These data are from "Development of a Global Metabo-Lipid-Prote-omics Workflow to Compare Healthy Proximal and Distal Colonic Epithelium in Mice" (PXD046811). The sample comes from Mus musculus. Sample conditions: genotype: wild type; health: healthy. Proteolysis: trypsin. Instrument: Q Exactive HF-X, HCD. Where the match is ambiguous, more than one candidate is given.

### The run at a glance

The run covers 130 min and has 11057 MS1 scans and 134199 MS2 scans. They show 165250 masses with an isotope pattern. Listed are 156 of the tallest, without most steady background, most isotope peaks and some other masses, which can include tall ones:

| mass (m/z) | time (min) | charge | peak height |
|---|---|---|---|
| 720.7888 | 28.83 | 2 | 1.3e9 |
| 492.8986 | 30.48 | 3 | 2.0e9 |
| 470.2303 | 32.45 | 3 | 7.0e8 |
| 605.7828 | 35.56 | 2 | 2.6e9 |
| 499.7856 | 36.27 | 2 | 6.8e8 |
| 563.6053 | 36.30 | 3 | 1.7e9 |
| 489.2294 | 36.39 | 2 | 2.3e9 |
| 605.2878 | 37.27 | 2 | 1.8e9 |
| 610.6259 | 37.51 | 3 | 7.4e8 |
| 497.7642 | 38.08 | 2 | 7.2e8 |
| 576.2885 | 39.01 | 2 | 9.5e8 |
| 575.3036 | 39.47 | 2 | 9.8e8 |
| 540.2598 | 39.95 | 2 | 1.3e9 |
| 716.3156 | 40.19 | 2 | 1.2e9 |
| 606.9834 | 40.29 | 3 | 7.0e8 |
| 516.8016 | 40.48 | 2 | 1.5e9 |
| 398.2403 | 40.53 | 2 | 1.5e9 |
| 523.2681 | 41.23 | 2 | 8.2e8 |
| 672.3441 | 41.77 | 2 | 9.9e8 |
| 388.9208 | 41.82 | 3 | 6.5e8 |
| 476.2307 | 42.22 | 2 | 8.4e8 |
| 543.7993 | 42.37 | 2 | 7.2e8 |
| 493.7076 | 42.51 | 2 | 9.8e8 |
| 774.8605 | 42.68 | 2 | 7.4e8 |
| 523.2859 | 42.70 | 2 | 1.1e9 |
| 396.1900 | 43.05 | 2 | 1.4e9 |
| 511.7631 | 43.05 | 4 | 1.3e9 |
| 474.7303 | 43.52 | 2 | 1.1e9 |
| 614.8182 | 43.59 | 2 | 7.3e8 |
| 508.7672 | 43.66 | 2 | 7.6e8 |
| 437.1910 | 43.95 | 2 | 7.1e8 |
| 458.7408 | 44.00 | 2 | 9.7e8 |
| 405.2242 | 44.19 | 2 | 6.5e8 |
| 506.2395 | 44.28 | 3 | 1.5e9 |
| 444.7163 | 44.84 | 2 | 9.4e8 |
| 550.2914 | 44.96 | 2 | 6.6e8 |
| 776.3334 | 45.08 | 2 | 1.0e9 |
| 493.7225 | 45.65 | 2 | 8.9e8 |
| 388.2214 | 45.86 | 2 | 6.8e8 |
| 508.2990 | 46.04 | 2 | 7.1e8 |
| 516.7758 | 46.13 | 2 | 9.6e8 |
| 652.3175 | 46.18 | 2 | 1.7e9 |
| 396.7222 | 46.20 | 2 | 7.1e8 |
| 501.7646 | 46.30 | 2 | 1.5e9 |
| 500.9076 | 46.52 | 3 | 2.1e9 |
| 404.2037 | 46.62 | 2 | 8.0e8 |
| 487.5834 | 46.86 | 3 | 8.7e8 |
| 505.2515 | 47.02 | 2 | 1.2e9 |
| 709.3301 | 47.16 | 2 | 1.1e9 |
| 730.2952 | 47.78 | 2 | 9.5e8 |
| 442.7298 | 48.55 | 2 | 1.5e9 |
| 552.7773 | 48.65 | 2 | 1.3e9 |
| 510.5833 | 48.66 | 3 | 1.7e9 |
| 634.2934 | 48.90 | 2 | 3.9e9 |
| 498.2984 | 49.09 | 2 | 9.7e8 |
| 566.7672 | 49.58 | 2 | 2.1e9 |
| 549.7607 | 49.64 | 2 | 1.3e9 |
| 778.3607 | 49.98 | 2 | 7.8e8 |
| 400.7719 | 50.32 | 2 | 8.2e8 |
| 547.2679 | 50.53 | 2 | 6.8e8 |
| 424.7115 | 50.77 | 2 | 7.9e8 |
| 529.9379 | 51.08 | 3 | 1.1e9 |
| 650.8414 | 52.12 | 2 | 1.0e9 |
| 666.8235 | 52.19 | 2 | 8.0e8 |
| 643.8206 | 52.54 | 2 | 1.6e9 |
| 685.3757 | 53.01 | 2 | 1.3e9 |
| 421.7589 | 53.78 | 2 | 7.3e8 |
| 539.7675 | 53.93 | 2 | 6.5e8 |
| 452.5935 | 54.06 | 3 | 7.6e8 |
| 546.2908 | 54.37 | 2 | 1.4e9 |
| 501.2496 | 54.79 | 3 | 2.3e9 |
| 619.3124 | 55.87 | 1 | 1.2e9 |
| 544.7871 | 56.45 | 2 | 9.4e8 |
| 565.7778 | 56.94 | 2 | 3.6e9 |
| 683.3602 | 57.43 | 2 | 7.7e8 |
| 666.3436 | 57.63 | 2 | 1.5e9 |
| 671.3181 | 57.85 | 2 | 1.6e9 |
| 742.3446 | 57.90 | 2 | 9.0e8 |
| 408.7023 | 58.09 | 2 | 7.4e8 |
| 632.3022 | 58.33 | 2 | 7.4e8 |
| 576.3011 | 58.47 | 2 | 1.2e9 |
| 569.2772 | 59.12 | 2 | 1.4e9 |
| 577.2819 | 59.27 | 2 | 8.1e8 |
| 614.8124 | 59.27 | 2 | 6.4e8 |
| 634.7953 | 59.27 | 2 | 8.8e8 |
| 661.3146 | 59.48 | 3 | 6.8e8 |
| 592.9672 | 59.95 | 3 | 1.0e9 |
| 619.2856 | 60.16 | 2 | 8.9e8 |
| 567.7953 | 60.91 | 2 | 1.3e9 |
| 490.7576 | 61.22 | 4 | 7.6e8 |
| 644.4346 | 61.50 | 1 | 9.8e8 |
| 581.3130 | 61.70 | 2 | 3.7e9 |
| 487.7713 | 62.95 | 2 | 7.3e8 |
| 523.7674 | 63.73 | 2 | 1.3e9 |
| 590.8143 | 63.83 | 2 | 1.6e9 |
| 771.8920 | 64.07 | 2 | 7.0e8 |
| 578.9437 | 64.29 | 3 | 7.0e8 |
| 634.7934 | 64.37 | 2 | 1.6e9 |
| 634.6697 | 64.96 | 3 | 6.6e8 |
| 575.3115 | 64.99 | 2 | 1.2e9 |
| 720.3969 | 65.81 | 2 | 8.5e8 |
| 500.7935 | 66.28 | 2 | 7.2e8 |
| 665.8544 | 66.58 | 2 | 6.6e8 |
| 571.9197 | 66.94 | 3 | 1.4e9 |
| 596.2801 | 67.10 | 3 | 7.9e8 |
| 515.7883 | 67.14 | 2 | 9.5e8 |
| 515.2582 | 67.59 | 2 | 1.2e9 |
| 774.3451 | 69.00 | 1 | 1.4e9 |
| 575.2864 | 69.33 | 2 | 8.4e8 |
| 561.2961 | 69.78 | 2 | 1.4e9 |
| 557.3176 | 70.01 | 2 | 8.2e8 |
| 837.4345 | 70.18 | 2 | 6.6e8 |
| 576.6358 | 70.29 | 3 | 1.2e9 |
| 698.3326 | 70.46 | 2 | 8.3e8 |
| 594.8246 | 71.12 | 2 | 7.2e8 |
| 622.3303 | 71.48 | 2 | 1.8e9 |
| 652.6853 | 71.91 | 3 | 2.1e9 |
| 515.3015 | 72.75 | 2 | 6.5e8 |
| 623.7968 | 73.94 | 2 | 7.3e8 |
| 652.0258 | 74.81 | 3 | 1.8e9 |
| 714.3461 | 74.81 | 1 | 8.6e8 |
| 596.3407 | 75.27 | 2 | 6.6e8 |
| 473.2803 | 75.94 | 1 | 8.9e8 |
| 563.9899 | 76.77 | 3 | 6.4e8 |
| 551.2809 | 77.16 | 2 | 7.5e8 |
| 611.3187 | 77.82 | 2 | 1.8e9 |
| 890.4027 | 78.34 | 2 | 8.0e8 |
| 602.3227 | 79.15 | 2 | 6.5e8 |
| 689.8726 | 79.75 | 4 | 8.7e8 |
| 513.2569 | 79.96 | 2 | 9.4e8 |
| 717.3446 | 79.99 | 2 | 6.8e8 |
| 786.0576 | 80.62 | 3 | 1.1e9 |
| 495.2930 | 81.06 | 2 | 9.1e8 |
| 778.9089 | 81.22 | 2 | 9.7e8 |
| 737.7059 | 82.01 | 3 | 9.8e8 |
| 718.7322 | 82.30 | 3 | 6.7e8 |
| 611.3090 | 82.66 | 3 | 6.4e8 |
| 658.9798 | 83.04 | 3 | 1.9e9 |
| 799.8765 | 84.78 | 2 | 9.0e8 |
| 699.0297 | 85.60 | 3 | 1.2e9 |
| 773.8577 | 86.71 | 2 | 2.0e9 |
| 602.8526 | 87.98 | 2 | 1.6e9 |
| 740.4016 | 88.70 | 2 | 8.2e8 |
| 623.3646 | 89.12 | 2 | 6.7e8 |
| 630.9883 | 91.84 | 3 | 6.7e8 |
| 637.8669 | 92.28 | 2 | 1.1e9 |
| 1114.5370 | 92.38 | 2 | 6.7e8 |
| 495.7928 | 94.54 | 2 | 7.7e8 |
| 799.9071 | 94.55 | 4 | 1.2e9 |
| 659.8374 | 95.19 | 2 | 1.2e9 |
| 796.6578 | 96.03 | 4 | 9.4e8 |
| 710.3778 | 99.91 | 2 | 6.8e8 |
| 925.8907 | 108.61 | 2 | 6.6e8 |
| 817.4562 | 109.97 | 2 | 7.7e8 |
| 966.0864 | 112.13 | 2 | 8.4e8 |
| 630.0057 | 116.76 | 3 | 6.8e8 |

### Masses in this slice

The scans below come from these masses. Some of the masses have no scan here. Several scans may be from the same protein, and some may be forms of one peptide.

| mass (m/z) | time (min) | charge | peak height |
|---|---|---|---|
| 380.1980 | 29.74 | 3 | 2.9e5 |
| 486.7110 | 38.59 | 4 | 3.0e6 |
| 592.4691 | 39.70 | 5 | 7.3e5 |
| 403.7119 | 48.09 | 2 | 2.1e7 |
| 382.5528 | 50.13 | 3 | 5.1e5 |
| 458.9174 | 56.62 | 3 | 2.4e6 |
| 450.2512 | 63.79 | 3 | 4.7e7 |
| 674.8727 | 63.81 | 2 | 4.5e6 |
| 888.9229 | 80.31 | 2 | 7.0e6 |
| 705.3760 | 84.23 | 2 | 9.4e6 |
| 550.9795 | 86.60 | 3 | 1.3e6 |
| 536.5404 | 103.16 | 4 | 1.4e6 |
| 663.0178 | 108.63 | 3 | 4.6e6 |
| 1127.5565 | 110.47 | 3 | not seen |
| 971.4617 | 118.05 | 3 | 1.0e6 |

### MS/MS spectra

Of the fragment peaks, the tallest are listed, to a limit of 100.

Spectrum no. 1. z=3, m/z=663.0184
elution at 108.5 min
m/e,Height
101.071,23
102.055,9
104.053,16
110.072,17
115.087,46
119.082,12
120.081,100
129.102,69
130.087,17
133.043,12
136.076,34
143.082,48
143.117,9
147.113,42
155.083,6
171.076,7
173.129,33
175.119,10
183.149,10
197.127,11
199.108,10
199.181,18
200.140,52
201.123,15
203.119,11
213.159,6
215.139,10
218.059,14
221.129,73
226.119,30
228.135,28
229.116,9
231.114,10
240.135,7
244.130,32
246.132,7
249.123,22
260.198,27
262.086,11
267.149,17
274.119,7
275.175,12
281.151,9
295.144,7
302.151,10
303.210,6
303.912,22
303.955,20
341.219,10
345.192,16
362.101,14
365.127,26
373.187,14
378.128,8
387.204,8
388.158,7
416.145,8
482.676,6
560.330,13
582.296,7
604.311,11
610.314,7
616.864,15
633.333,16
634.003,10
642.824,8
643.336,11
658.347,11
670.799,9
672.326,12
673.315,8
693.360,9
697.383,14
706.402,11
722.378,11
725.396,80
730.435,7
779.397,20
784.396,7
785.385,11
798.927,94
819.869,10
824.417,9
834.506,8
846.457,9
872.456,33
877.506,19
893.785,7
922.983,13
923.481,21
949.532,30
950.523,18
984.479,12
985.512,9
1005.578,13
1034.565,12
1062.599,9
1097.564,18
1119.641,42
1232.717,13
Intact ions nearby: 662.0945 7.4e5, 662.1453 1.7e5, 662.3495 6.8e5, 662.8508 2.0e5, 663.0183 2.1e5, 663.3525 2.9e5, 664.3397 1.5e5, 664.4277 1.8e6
Putative peptide: AATFFGC(+57.02)IGIDKFGEILK (confidence 99%)
Fragment assignments:
147.113  y1
260.198  y2
706.402  y6
834.506  y7
949.532  y8
1062.599  y9
1119.641  y10
560.330  y10++
1232.717  y11
616.864  y11++
725.396  y13++
798.927  y14++
872.456  y15++
922.983  y16++
143.082  b2
244.130  b3
129.102  y1-H2O
130.087  y1-NH3
345.192  y6-NH3++
226.119  b3-H2O
373.187  b4-H2O
115.087  a2
365.127  internal-FGC(+57.02)
102.055  imm E
120.081  imm F
133.043  imm C(cam)
923.481  y16++ isotope

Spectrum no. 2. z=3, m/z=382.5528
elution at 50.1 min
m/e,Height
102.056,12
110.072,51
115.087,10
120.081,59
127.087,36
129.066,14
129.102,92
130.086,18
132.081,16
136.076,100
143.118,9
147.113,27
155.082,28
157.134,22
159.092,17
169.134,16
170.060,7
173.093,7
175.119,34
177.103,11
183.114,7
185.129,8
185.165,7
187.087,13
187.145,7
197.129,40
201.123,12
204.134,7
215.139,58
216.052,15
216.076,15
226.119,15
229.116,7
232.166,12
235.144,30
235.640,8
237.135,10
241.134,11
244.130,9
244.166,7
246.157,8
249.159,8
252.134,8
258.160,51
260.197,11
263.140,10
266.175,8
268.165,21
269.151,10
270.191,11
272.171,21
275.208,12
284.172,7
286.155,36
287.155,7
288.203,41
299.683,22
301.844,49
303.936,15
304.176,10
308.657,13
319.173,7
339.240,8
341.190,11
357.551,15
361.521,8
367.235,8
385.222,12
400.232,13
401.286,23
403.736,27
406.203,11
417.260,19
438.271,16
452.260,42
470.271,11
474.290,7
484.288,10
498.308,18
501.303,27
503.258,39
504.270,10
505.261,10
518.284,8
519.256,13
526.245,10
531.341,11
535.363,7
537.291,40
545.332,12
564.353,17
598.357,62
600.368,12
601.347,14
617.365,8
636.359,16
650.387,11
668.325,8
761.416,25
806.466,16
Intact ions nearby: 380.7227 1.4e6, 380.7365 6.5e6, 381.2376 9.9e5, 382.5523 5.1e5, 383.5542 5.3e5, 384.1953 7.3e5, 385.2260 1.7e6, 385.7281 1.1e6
Putative peptide: EIPGLVHQPR (confidence 98%)
Fragment assignments:
175.119  y1
272.171  y2
400.232  y3
537.291  y4
269.151  y4++
636.359  y5
806.466  y7
403.736  y7++
452.260  y8++
301.844  y8+++
102.056  a1
215.139  a2
110.072  imm H
Likely co-fragmented peptide: VWVYPPEKK [z=3] - y1 147.113, y2 275.208, b2 286.155, b3 385.222, y4 501.303, y5 598.357, y6 761.416

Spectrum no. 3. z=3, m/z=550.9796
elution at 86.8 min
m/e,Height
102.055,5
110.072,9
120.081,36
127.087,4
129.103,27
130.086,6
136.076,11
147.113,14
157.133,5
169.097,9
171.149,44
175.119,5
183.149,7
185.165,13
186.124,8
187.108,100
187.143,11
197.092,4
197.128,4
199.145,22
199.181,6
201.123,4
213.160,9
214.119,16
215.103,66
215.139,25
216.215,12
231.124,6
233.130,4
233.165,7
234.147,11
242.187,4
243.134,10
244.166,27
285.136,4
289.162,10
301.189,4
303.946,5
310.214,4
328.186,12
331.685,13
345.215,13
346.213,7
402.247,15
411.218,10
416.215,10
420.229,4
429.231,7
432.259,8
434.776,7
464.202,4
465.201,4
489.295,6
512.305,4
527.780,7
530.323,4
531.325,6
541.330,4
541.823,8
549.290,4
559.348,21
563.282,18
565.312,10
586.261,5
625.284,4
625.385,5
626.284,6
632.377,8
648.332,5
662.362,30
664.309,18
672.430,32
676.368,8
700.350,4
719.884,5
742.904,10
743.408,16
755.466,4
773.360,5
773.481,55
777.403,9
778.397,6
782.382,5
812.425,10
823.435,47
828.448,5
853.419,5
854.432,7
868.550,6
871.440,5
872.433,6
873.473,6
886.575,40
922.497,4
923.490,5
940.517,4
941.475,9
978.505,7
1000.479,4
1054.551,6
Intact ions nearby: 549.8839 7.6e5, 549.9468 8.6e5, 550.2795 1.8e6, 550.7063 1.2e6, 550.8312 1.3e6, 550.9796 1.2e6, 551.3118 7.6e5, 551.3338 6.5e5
Putative peptide: LKVLATTFDPYLGGR (confidence 90%)
Fragment assignments:
175.119  y1
289.162  y3
402.247  y4
565.312  y5
662.362  y6
331.685  y6++
242.187  b2
120.081  imm F
136.076  imm Y

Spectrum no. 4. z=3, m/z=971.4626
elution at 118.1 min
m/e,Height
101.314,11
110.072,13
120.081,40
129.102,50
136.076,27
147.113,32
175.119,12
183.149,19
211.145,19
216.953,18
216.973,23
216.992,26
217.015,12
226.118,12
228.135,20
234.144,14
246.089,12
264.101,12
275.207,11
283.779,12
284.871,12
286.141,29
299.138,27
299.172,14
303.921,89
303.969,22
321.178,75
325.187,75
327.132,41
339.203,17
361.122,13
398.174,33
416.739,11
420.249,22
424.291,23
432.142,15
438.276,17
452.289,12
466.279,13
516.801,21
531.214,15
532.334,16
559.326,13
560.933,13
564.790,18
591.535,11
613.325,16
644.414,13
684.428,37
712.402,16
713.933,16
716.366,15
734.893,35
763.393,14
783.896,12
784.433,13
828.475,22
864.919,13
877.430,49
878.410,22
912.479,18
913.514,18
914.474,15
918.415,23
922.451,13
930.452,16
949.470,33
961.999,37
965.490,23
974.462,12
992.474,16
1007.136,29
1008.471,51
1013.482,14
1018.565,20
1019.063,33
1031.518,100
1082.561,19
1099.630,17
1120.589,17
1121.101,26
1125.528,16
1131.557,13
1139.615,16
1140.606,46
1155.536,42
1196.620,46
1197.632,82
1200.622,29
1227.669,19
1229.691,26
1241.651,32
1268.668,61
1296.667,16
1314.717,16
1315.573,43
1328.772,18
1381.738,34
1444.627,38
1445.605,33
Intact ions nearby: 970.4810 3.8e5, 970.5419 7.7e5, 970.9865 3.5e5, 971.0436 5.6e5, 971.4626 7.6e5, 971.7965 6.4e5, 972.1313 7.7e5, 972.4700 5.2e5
Putative peptide: KLMSANASDLPLNIEC(+57.02)FMNDLDVSSK (confidence 90%)
Fragment assignments:
147.113  y1
234.144  y2
321.178  y3
420.249  y4
763.393  y7
877.430  y8
1008.471  y9
1155.536  y10
1315.573  y11
1444.627  y12
716.366  b7
1031.518  b10
564.790  b11++
1241.651  b12
734.893  b14++
129.102  y1-H2O
1125.528  y20-H2O++
325.187  internal-PLN
120.081  imm F

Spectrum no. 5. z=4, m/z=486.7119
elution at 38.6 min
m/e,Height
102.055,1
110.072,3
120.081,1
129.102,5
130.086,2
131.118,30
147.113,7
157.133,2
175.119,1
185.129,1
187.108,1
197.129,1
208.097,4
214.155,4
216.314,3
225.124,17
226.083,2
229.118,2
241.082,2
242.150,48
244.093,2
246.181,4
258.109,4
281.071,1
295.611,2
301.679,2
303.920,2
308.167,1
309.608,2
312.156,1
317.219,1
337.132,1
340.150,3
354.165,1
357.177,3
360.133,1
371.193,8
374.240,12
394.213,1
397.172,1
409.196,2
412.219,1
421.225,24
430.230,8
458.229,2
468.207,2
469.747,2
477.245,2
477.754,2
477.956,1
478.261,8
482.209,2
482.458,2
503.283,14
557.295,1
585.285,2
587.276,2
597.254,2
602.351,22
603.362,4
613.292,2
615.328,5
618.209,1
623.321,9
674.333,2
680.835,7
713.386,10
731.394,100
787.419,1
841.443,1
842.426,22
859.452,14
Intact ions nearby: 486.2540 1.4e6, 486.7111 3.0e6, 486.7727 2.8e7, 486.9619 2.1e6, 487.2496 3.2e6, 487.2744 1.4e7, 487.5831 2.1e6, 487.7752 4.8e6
Putative peptide: C(+39.99)HAEHTPEEEIDHTGAK (confidence 40%); alternatively another sequence or form (confidence 60%)
Fragment assignments:
147.113  y1
613.292  y11++
409.196  y11+++
281.071  b2
241.082  b4++
618.209  b5
309.608  b5++
360.133  b6++
129.102  y1-H2O
130.086  y1-NH3
482.209  precursor-H2O++++
482.458  precursor-NH3++++
102.055  imm E
110.072  imm H

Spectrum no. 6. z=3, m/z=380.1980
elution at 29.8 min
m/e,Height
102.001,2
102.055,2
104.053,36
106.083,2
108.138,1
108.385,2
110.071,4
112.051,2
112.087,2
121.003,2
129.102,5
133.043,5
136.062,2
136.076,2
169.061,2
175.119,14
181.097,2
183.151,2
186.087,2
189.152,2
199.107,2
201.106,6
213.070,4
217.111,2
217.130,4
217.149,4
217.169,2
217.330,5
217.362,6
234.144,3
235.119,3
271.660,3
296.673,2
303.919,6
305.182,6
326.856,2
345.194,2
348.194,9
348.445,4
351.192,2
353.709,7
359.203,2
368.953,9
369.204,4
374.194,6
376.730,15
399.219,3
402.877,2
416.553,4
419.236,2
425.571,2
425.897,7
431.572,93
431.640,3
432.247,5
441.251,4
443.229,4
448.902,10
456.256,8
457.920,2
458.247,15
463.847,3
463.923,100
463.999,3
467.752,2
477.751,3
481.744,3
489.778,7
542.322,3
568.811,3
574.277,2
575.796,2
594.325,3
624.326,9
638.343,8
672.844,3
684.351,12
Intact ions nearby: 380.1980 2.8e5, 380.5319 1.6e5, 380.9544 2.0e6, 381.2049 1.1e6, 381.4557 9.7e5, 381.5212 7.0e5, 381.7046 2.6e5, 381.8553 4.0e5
Putative peptide: C(+57.02)PEPIPNRR (confidence 90%)
Fragment assignments:
175.119  y1
542.322  y4
271.660  y4++
376.730  y6++
441.251  y7++
489.778  y8++
326.856  y8+++
432.247  y7-H2O++
133.043  a1
374.194  precursor-H2O+++
102.055  imm E
112.087  imm R-NH3

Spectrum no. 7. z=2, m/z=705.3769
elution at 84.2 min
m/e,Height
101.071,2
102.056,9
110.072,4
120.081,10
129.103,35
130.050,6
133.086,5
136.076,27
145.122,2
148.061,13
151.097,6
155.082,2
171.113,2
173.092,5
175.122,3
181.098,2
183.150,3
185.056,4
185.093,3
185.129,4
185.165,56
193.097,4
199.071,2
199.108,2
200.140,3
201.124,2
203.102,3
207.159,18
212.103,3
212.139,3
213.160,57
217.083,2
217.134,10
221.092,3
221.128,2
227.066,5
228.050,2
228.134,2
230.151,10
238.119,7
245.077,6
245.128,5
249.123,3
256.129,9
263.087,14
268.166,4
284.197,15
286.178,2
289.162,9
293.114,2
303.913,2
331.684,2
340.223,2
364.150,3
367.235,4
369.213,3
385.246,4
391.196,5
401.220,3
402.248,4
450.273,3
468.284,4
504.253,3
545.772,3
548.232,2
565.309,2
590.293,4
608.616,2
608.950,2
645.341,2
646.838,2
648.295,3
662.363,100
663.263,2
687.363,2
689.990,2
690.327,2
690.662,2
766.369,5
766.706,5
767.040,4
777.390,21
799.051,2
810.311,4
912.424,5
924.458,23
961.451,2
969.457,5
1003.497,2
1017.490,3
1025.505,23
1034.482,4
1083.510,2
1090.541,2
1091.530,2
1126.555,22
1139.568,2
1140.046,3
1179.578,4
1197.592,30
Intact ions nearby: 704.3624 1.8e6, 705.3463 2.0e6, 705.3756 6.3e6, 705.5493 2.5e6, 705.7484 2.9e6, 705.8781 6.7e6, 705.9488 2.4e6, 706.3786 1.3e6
Against scan 3, the neutral mass is about 241.18 Da lighter. The peaks in common include scan 3's y1, y3, y4, y5, y6 and y6++.
Putative peptide: VLATTFDPYLGGR (confidence 99%)
Fragment assignments:
175.122  y1
289.162  y3
402.248  y4
565.309  y5
662.363  y6
331.684  y6++
777.390  y7
924.458  y8
1025.505  y9
1126.555  y10
1197.592  y11
213.160  b2
284.197  b3
385.246  b4
645.341  y6-NH3
504.253  y9-H2O++
1179.578  y11-H2O
590.293  y11-H2O++
646.838  y12-H2O++
367.235  b4-H2O
468.284  b5-H2O
185.165  a2
155.082  internal-AT-H2O
171.113  internal-LG
173.092  internal-AT
185.093  internal-TT-H2O
185.129  internal-LA
203.102  internal-TT
221.128  internal-TF-CO
228.134  internal-LGG
249.123  internal-TF
268.166  internal-LAT-H2O
286.178  internal-LAT
364.150  internal-TFD
391.196  internal-YLGG
120.081  imm F
136.076  imm Y

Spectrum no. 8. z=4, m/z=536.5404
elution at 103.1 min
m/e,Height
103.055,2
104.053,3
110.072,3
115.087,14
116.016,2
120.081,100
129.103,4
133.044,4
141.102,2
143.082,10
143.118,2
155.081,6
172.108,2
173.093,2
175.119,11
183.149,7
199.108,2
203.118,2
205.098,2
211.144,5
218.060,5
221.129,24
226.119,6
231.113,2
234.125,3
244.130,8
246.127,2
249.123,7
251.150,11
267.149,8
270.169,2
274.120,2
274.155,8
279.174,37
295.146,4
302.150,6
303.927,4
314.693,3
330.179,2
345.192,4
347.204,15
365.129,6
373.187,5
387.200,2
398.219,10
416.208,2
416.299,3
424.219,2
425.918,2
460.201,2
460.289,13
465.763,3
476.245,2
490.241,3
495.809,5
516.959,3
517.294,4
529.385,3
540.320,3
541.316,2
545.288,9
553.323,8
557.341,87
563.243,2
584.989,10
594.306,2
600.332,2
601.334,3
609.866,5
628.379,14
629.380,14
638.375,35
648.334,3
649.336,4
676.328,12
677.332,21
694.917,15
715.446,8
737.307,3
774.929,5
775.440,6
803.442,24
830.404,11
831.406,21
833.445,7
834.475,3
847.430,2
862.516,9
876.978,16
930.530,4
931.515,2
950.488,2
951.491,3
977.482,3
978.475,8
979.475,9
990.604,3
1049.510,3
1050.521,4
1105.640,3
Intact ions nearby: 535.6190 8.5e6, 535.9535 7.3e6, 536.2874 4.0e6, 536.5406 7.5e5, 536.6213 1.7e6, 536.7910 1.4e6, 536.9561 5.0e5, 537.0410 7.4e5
Compared with scan 1, this peptide measures about 156.10 Da heavier. Shared peaks include that scan's b2 and b3. Shifted by that mass, divided by the ion's charge: that scan's y2 to 416.299 (y3 here), y6 to 862.516 (y7 here), y7 to 990.604 (y8 here), y8 to 1105.640 (y9 here), y10++ to 638.375 (y11++ here).
Putative peptide: AATFFGC(+57.02)IGIDKFGEILKR (confidence 99%)
Fragment assignments:
175.119  y1
416.299  y3
529.385  y4
715.446  y6
862.516  y7
990.604  y8
495.809  y8++
1105.640  y9
553.323  y9++
609.866  y10++
638.375  y11++
425.918  y11+++
694.917  y12++
774.929  y13++
516.959  y13+++
803.442  y14++
876.978  y15++
584.989  y15+++
143.082  b2
244.130  b3
226.119  b3-H2O
373.187  b4-H2O
737.307  b7-H2O
115.087  a2
365.129  internal-FGC(+57.02)
120.081  imm F
133.044  imm C(cam)
517.294  y13+++ isotope
Likely co-fragmented peptide: LHFFMPGFAPLTAR [z=3] - b2 251.150, y3 347.204, b3 398.219, y4 460.289, b4 545.288, y5 557.341, y6 628.379, b5 676.328, b7 830.404

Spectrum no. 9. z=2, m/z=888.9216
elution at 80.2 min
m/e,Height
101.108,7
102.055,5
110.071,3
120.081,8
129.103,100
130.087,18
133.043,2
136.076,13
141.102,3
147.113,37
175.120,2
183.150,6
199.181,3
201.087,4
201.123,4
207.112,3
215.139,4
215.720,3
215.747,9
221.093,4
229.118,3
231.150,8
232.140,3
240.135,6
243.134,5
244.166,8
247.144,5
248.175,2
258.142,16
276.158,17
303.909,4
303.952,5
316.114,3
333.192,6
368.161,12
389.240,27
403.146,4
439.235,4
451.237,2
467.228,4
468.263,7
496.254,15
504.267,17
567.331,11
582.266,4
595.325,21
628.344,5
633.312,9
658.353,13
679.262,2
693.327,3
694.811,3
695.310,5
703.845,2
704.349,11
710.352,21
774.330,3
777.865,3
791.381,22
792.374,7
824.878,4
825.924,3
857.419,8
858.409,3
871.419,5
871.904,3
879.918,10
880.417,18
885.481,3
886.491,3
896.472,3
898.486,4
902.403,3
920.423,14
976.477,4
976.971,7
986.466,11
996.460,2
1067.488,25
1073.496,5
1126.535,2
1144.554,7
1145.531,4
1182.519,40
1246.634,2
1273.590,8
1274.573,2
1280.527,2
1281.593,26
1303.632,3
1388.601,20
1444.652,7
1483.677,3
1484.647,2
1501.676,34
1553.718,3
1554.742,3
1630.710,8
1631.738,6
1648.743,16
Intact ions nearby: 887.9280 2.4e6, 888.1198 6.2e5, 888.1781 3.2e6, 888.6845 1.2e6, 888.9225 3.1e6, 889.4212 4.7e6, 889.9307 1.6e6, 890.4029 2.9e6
Putative peptide: KFGYVDFESAEDLEK (confidence 99%)
Fragment assignments:
147.113  y1
276.158  y2
389.240  y3
504.267  y4
633.312  y5
704.349  y6
791.381  y7
920.423  y8
1067.488  y9
1182.519  y10
1281.593  y11
1444.652  y12
1648.743  y14
824.878  y14++
333.192  b3
496.254  b4
595.325  b5
710.352  b6
857.419  b7
986.466  b8
1073.496  b9
1273.590  b11
1388.601  b12
694.811  b12++
1501.676  b13
129.103  y1-H2O
130.087  y1-NH3
258.142  y2-H2O
902.403  y8-H2O
693.327  b6-NH3
1126.535  b10-H2O
1483.677  b13-H2O
1484.647  b13-NH3
101.108  a1
248.175  a2
468.263  a4
567.331  a5
879.918  precursor-H2O++
880.417  precursor-NH3++
201.087  internal-AE
201.123  internal-DL-CO
215.139  internal-LE-CO
221.093  internal-GY
229.118  internal-DL
243.134  internal-LE
316.114  internal-AED
368.161  internal-FGY
403.146  internal-SAED
467.228  internal-FGYV
102.055  imm E
120.081  imm F
136.076  imm Y

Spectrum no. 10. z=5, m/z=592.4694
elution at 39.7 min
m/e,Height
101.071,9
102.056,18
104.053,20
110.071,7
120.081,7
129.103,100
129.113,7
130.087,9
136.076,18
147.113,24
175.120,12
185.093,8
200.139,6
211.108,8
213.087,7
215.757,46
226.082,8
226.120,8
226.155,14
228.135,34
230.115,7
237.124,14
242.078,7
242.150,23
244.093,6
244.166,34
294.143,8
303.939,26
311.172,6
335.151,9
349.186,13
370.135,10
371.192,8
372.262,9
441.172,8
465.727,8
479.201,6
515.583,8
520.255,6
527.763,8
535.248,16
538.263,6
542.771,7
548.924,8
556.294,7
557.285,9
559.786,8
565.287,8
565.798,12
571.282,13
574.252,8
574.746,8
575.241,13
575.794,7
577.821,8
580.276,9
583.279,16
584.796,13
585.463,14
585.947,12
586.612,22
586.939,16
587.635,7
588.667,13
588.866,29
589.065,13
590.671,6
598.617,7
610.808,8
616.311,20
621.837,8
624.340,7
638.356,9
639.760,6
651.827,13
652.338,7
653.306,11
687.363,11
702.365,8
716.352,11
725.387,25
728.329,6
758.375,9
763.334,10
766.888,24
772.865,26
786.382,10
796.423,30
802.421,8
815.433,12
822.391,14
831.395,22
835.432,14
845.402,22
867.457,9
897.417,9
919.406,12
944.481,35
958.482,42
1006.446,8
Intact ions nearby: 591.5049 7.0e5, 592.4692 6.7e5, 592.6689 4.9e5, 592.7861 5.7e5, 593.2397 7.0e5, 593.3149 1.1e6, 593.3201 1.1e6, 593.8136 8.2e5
Putative peptide: QNLEGDHNDAAMETEAPKSEGKEDVDK via the M+1 peak (confidence 50%); alternatively QN(+0.98)LEGDHNDAAMETEAPKSEGKEDVDK (confidence 5%); alternatively another sequence or form (confidence 45%)
Either deamidation, or the instrument picked a heavier isotope.
Fragment assignments (best match):
147.113  y1
616.311  y11++
651.827  y12++
716.352  y13++
831.395  y15++
129.103  y1-H2O
130.087  y1-NH3
822.391  y15-H2O++
226.082  b2-NH3
639.760  b12-H2O++
101.071  a1
588.667  precursor-H2O^5
588.866  precursor-NH3^5
102.056  imm E
104.053  imm M
110.071  imm H
589.065  precursor-NH3^5 isotope

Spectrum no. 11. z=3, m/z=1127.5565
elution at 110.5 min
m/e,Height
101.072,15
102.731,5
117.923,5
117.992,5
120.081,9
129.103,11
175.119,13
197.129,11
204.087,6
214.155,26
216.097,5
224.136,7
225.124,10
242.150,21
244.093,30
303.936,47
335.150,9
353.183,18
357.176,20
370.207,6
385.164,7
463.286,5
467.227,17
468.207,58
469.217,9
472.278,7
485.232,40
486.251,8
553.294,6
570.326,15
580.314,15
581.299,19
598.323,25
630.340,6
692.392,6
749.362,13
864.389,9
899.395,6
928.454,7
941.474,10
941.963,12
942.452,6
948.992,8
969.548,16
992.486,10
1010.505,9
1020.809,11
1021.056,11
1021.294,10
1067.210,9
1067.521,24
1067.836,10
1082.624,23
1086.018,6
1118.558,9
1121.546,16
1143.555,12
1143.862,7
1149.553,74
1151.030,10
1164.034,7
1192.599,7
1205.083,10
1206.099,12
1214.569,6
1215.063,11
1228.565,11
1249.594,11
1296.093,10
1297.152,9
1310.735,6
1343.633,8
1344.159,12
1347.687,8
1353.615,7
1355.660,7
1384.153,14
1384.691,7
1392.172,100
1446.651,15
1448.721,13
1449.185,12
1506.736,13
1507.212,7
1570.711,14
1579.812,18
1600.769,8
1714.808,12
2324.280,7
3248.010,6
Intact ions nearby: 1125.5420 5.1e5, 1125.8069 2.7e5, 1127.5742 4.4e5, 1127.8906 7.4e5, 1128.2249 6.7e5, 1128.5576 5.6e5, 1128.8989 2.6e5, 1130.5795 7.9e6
Putative peptide: QIQDLPSTSLPQMNLVEMYSLKDEMNSLR (confidence 99%)
Fragment assignments:
175.119  y1
749.362  y6
864.389  y7
992.486  y8
553.294  y9++
1192.599  y10
1355.660  y11
1714.808  y14
1149.553  y19++
1206.099  y20++
1249.594  y21++
1343.633  y23++
1392.172  y24++
1448.721  y25++
242.150  b2
370.207  b3
485.232  b4
598.323  b5
224.136  b2-H2O
225.124  b2-NH3
353.183  b3-NH3
467.227  b4-H2O
468.207  b4-NH3
580.314  b5-H2O
581.299  b5-NH3
101.072  a1
214.155  a2
570.326  a5
1121.546  precursor-H2O+++
216.097  internal-QD-CO
244.093  internal-QD
357.176  internal-IQD

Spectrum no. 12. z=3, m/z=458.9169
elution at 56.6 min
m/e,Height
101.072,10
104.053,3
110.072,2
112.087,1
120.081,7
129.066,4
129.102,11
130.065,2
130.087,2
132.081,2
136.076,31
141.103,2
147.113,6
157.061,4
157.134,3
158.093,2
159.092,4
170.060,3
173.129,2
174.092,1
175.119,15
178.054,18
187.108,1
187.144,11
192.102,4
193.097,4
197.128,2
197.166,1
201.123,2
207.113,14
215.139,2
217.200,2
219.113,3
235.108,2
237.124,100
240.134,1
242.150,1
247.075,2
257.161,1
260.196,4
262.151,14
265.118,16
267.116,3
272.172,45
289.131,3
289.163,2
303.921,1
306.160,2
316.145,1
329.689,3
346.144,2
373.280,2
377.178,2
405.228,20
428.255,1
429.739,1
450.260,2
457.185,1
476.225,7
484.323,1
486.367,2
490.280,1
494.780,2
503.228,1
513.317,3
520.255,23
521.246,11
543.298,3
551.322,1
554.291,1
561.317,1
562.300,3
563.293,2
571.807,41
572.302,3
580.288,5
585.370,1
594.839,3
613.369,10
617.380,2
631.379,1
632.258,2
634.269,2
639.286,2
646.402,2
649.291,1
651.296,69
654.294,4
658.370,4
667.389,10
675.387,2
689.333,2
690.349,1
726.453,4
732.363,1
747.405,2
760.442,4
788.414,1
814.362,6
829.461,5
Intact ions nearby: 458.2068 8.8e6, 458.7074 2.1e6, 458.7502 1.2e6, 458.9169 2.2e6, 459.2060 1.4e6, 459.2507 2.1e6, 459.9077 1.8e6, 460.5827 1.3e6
Putative peptide: not identified

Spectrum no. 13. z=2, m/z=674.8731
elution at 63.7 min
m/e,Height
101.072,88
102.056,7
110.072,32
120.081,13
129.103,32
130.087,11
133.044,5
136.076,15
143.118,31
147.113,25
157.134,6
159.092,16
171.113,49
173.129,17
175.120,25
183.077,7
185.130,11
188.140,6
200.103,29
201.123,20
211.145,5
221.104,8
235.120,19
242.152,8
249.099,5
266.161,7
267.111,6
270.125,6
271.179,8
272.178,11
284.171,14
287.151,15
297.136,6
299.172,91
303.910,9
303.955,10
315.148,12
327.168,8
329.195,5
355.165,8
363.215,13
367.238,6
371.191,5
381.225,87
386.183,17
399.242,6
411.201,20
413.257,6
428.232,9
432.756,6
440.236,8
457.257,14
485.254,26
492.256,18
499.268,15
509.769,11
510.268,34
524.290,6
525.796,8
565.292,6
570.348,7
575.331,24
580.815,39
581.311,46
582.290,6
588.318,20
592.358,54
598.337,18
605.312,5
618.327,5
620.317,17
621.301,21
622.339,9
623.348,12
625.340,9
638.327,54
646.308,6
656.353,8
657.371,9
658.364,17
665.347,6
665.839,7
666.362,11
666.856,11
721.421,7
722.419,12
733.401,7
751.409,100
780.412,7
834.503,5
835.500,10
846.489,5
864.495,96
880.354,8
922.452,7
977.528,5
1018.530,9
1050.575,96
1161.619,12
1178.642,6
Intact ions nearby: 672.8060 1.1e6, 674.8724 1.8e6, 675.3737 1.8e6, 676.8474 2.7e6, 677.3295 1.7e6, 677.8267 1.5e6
Putative peptide: VAQWLIQEPHK (confidence 99%)
Fragment assignments:
147.113  y1
284.171  y2
381.225  y3
510.268  y4
638.327  y5
751.409  y6
864.495  y7
432.756  y7++
1050.575  y8
525.796  y8++
1178.642  y9
625.340  y10++
171.113  b2
299.172  b3
485.254  b4
598.337  b5
129.103  y1-H2O
130.087  y1-NH3
266.161  y2-H2O
363.215  y3-H2O
492.256  y4-H2O
620.317  y5-H2O
621.301  y5-NH3
733.401  y6-H2O
846.489  y7-H2O
1161.619  y9-NH3
580.815  y9-H2O++
581.311  b5-NH3
143.118  a2
271.179  a3
457.257  a4
666.362  precursor-NH3++
200.103  internal-AQ
235.120  internal-PH
242.152  internal-IQ
287.151  internal-QW-CO
315.148  internal-QW
355.165  internal-QEP
371.191  internal-IQE
386.183  internal-AQW
413.257  internal-WLI
428.232  internal-QWL
499.268  internal-AQWL
101.072  imm Q
102.056  imm E
110.072  imm H
159.092  imm W

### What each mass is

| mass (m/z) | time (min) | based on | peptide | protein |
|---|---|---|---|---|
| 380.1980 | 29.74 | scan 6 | C(+57.02)PEPIPNRR | Chkb |
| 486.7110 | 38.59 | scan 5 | C(+39.99)HAEHTPEEEIDHTGAK (only a guess) | Hspa4l, if the peptide is right |
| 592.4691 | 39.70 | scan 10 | QNLEGDHNDAAMETEAPKSEGKEDVDK via the M+1 peak (only a guess) | Hspa4l, if the peptide is right |
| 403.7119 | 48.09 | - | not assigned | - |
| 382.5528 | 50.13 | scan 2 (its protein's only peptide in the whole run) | EIPGLVHQPR | Uncharacterized protein C1orf21 homolog (Q8K207) (rests on one peptide) |
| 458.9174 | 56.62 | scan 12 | not assigned | - |
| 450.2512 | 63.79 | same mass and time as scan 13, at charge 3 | VAQWLIQEPHK | Adk |
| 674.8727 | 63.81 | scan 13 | VAQWLIQEPHK | Adk |
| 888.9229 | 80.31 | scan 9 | KFGYVDFESAEDLEK | Ncl |
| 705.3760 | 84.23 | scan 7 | VLATTFDPYLGGR | Hspa4l |
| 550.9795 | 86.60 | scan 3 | LKVLATTFDPYLGGR | Hspa4l |
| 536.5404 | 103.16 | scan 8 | AATFFGC(+57.02)IGIDKFGEILKR | Adk |
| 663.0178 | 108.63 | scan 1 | AATFFGC(+57.02)IGIDKFGEILK | Adk |
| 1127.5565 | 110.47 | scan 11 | QIQDLPSTSLPQMNLVEMYSLKDEMNSLR | Chkb |
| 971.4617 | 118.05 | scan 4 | KLMSANASDLPLNIEC(+57.02)FMNDLDVSSK | Hspa4l |

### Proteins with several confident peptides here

- Scans 1, 8 and 13: 3 peptides of Adenosine kinase (Adk, P55264). These scans cover residues 88-117 of its 361 residues.
- Scans 3, 4 and 7: 3 peptides of Heat shock 70 kDa protein 4L (Hspa4l, P48722). These scans cover residues 220-234 and 275-300 of its 838 residues. Scans 5 and 10 may belong here too.
- Scans 6 and 11: 2 peptides of Choline/ethanolamine kinase (Chkb, O55229). These scans cover residues 28-36 and 198-226 of its 394 residues.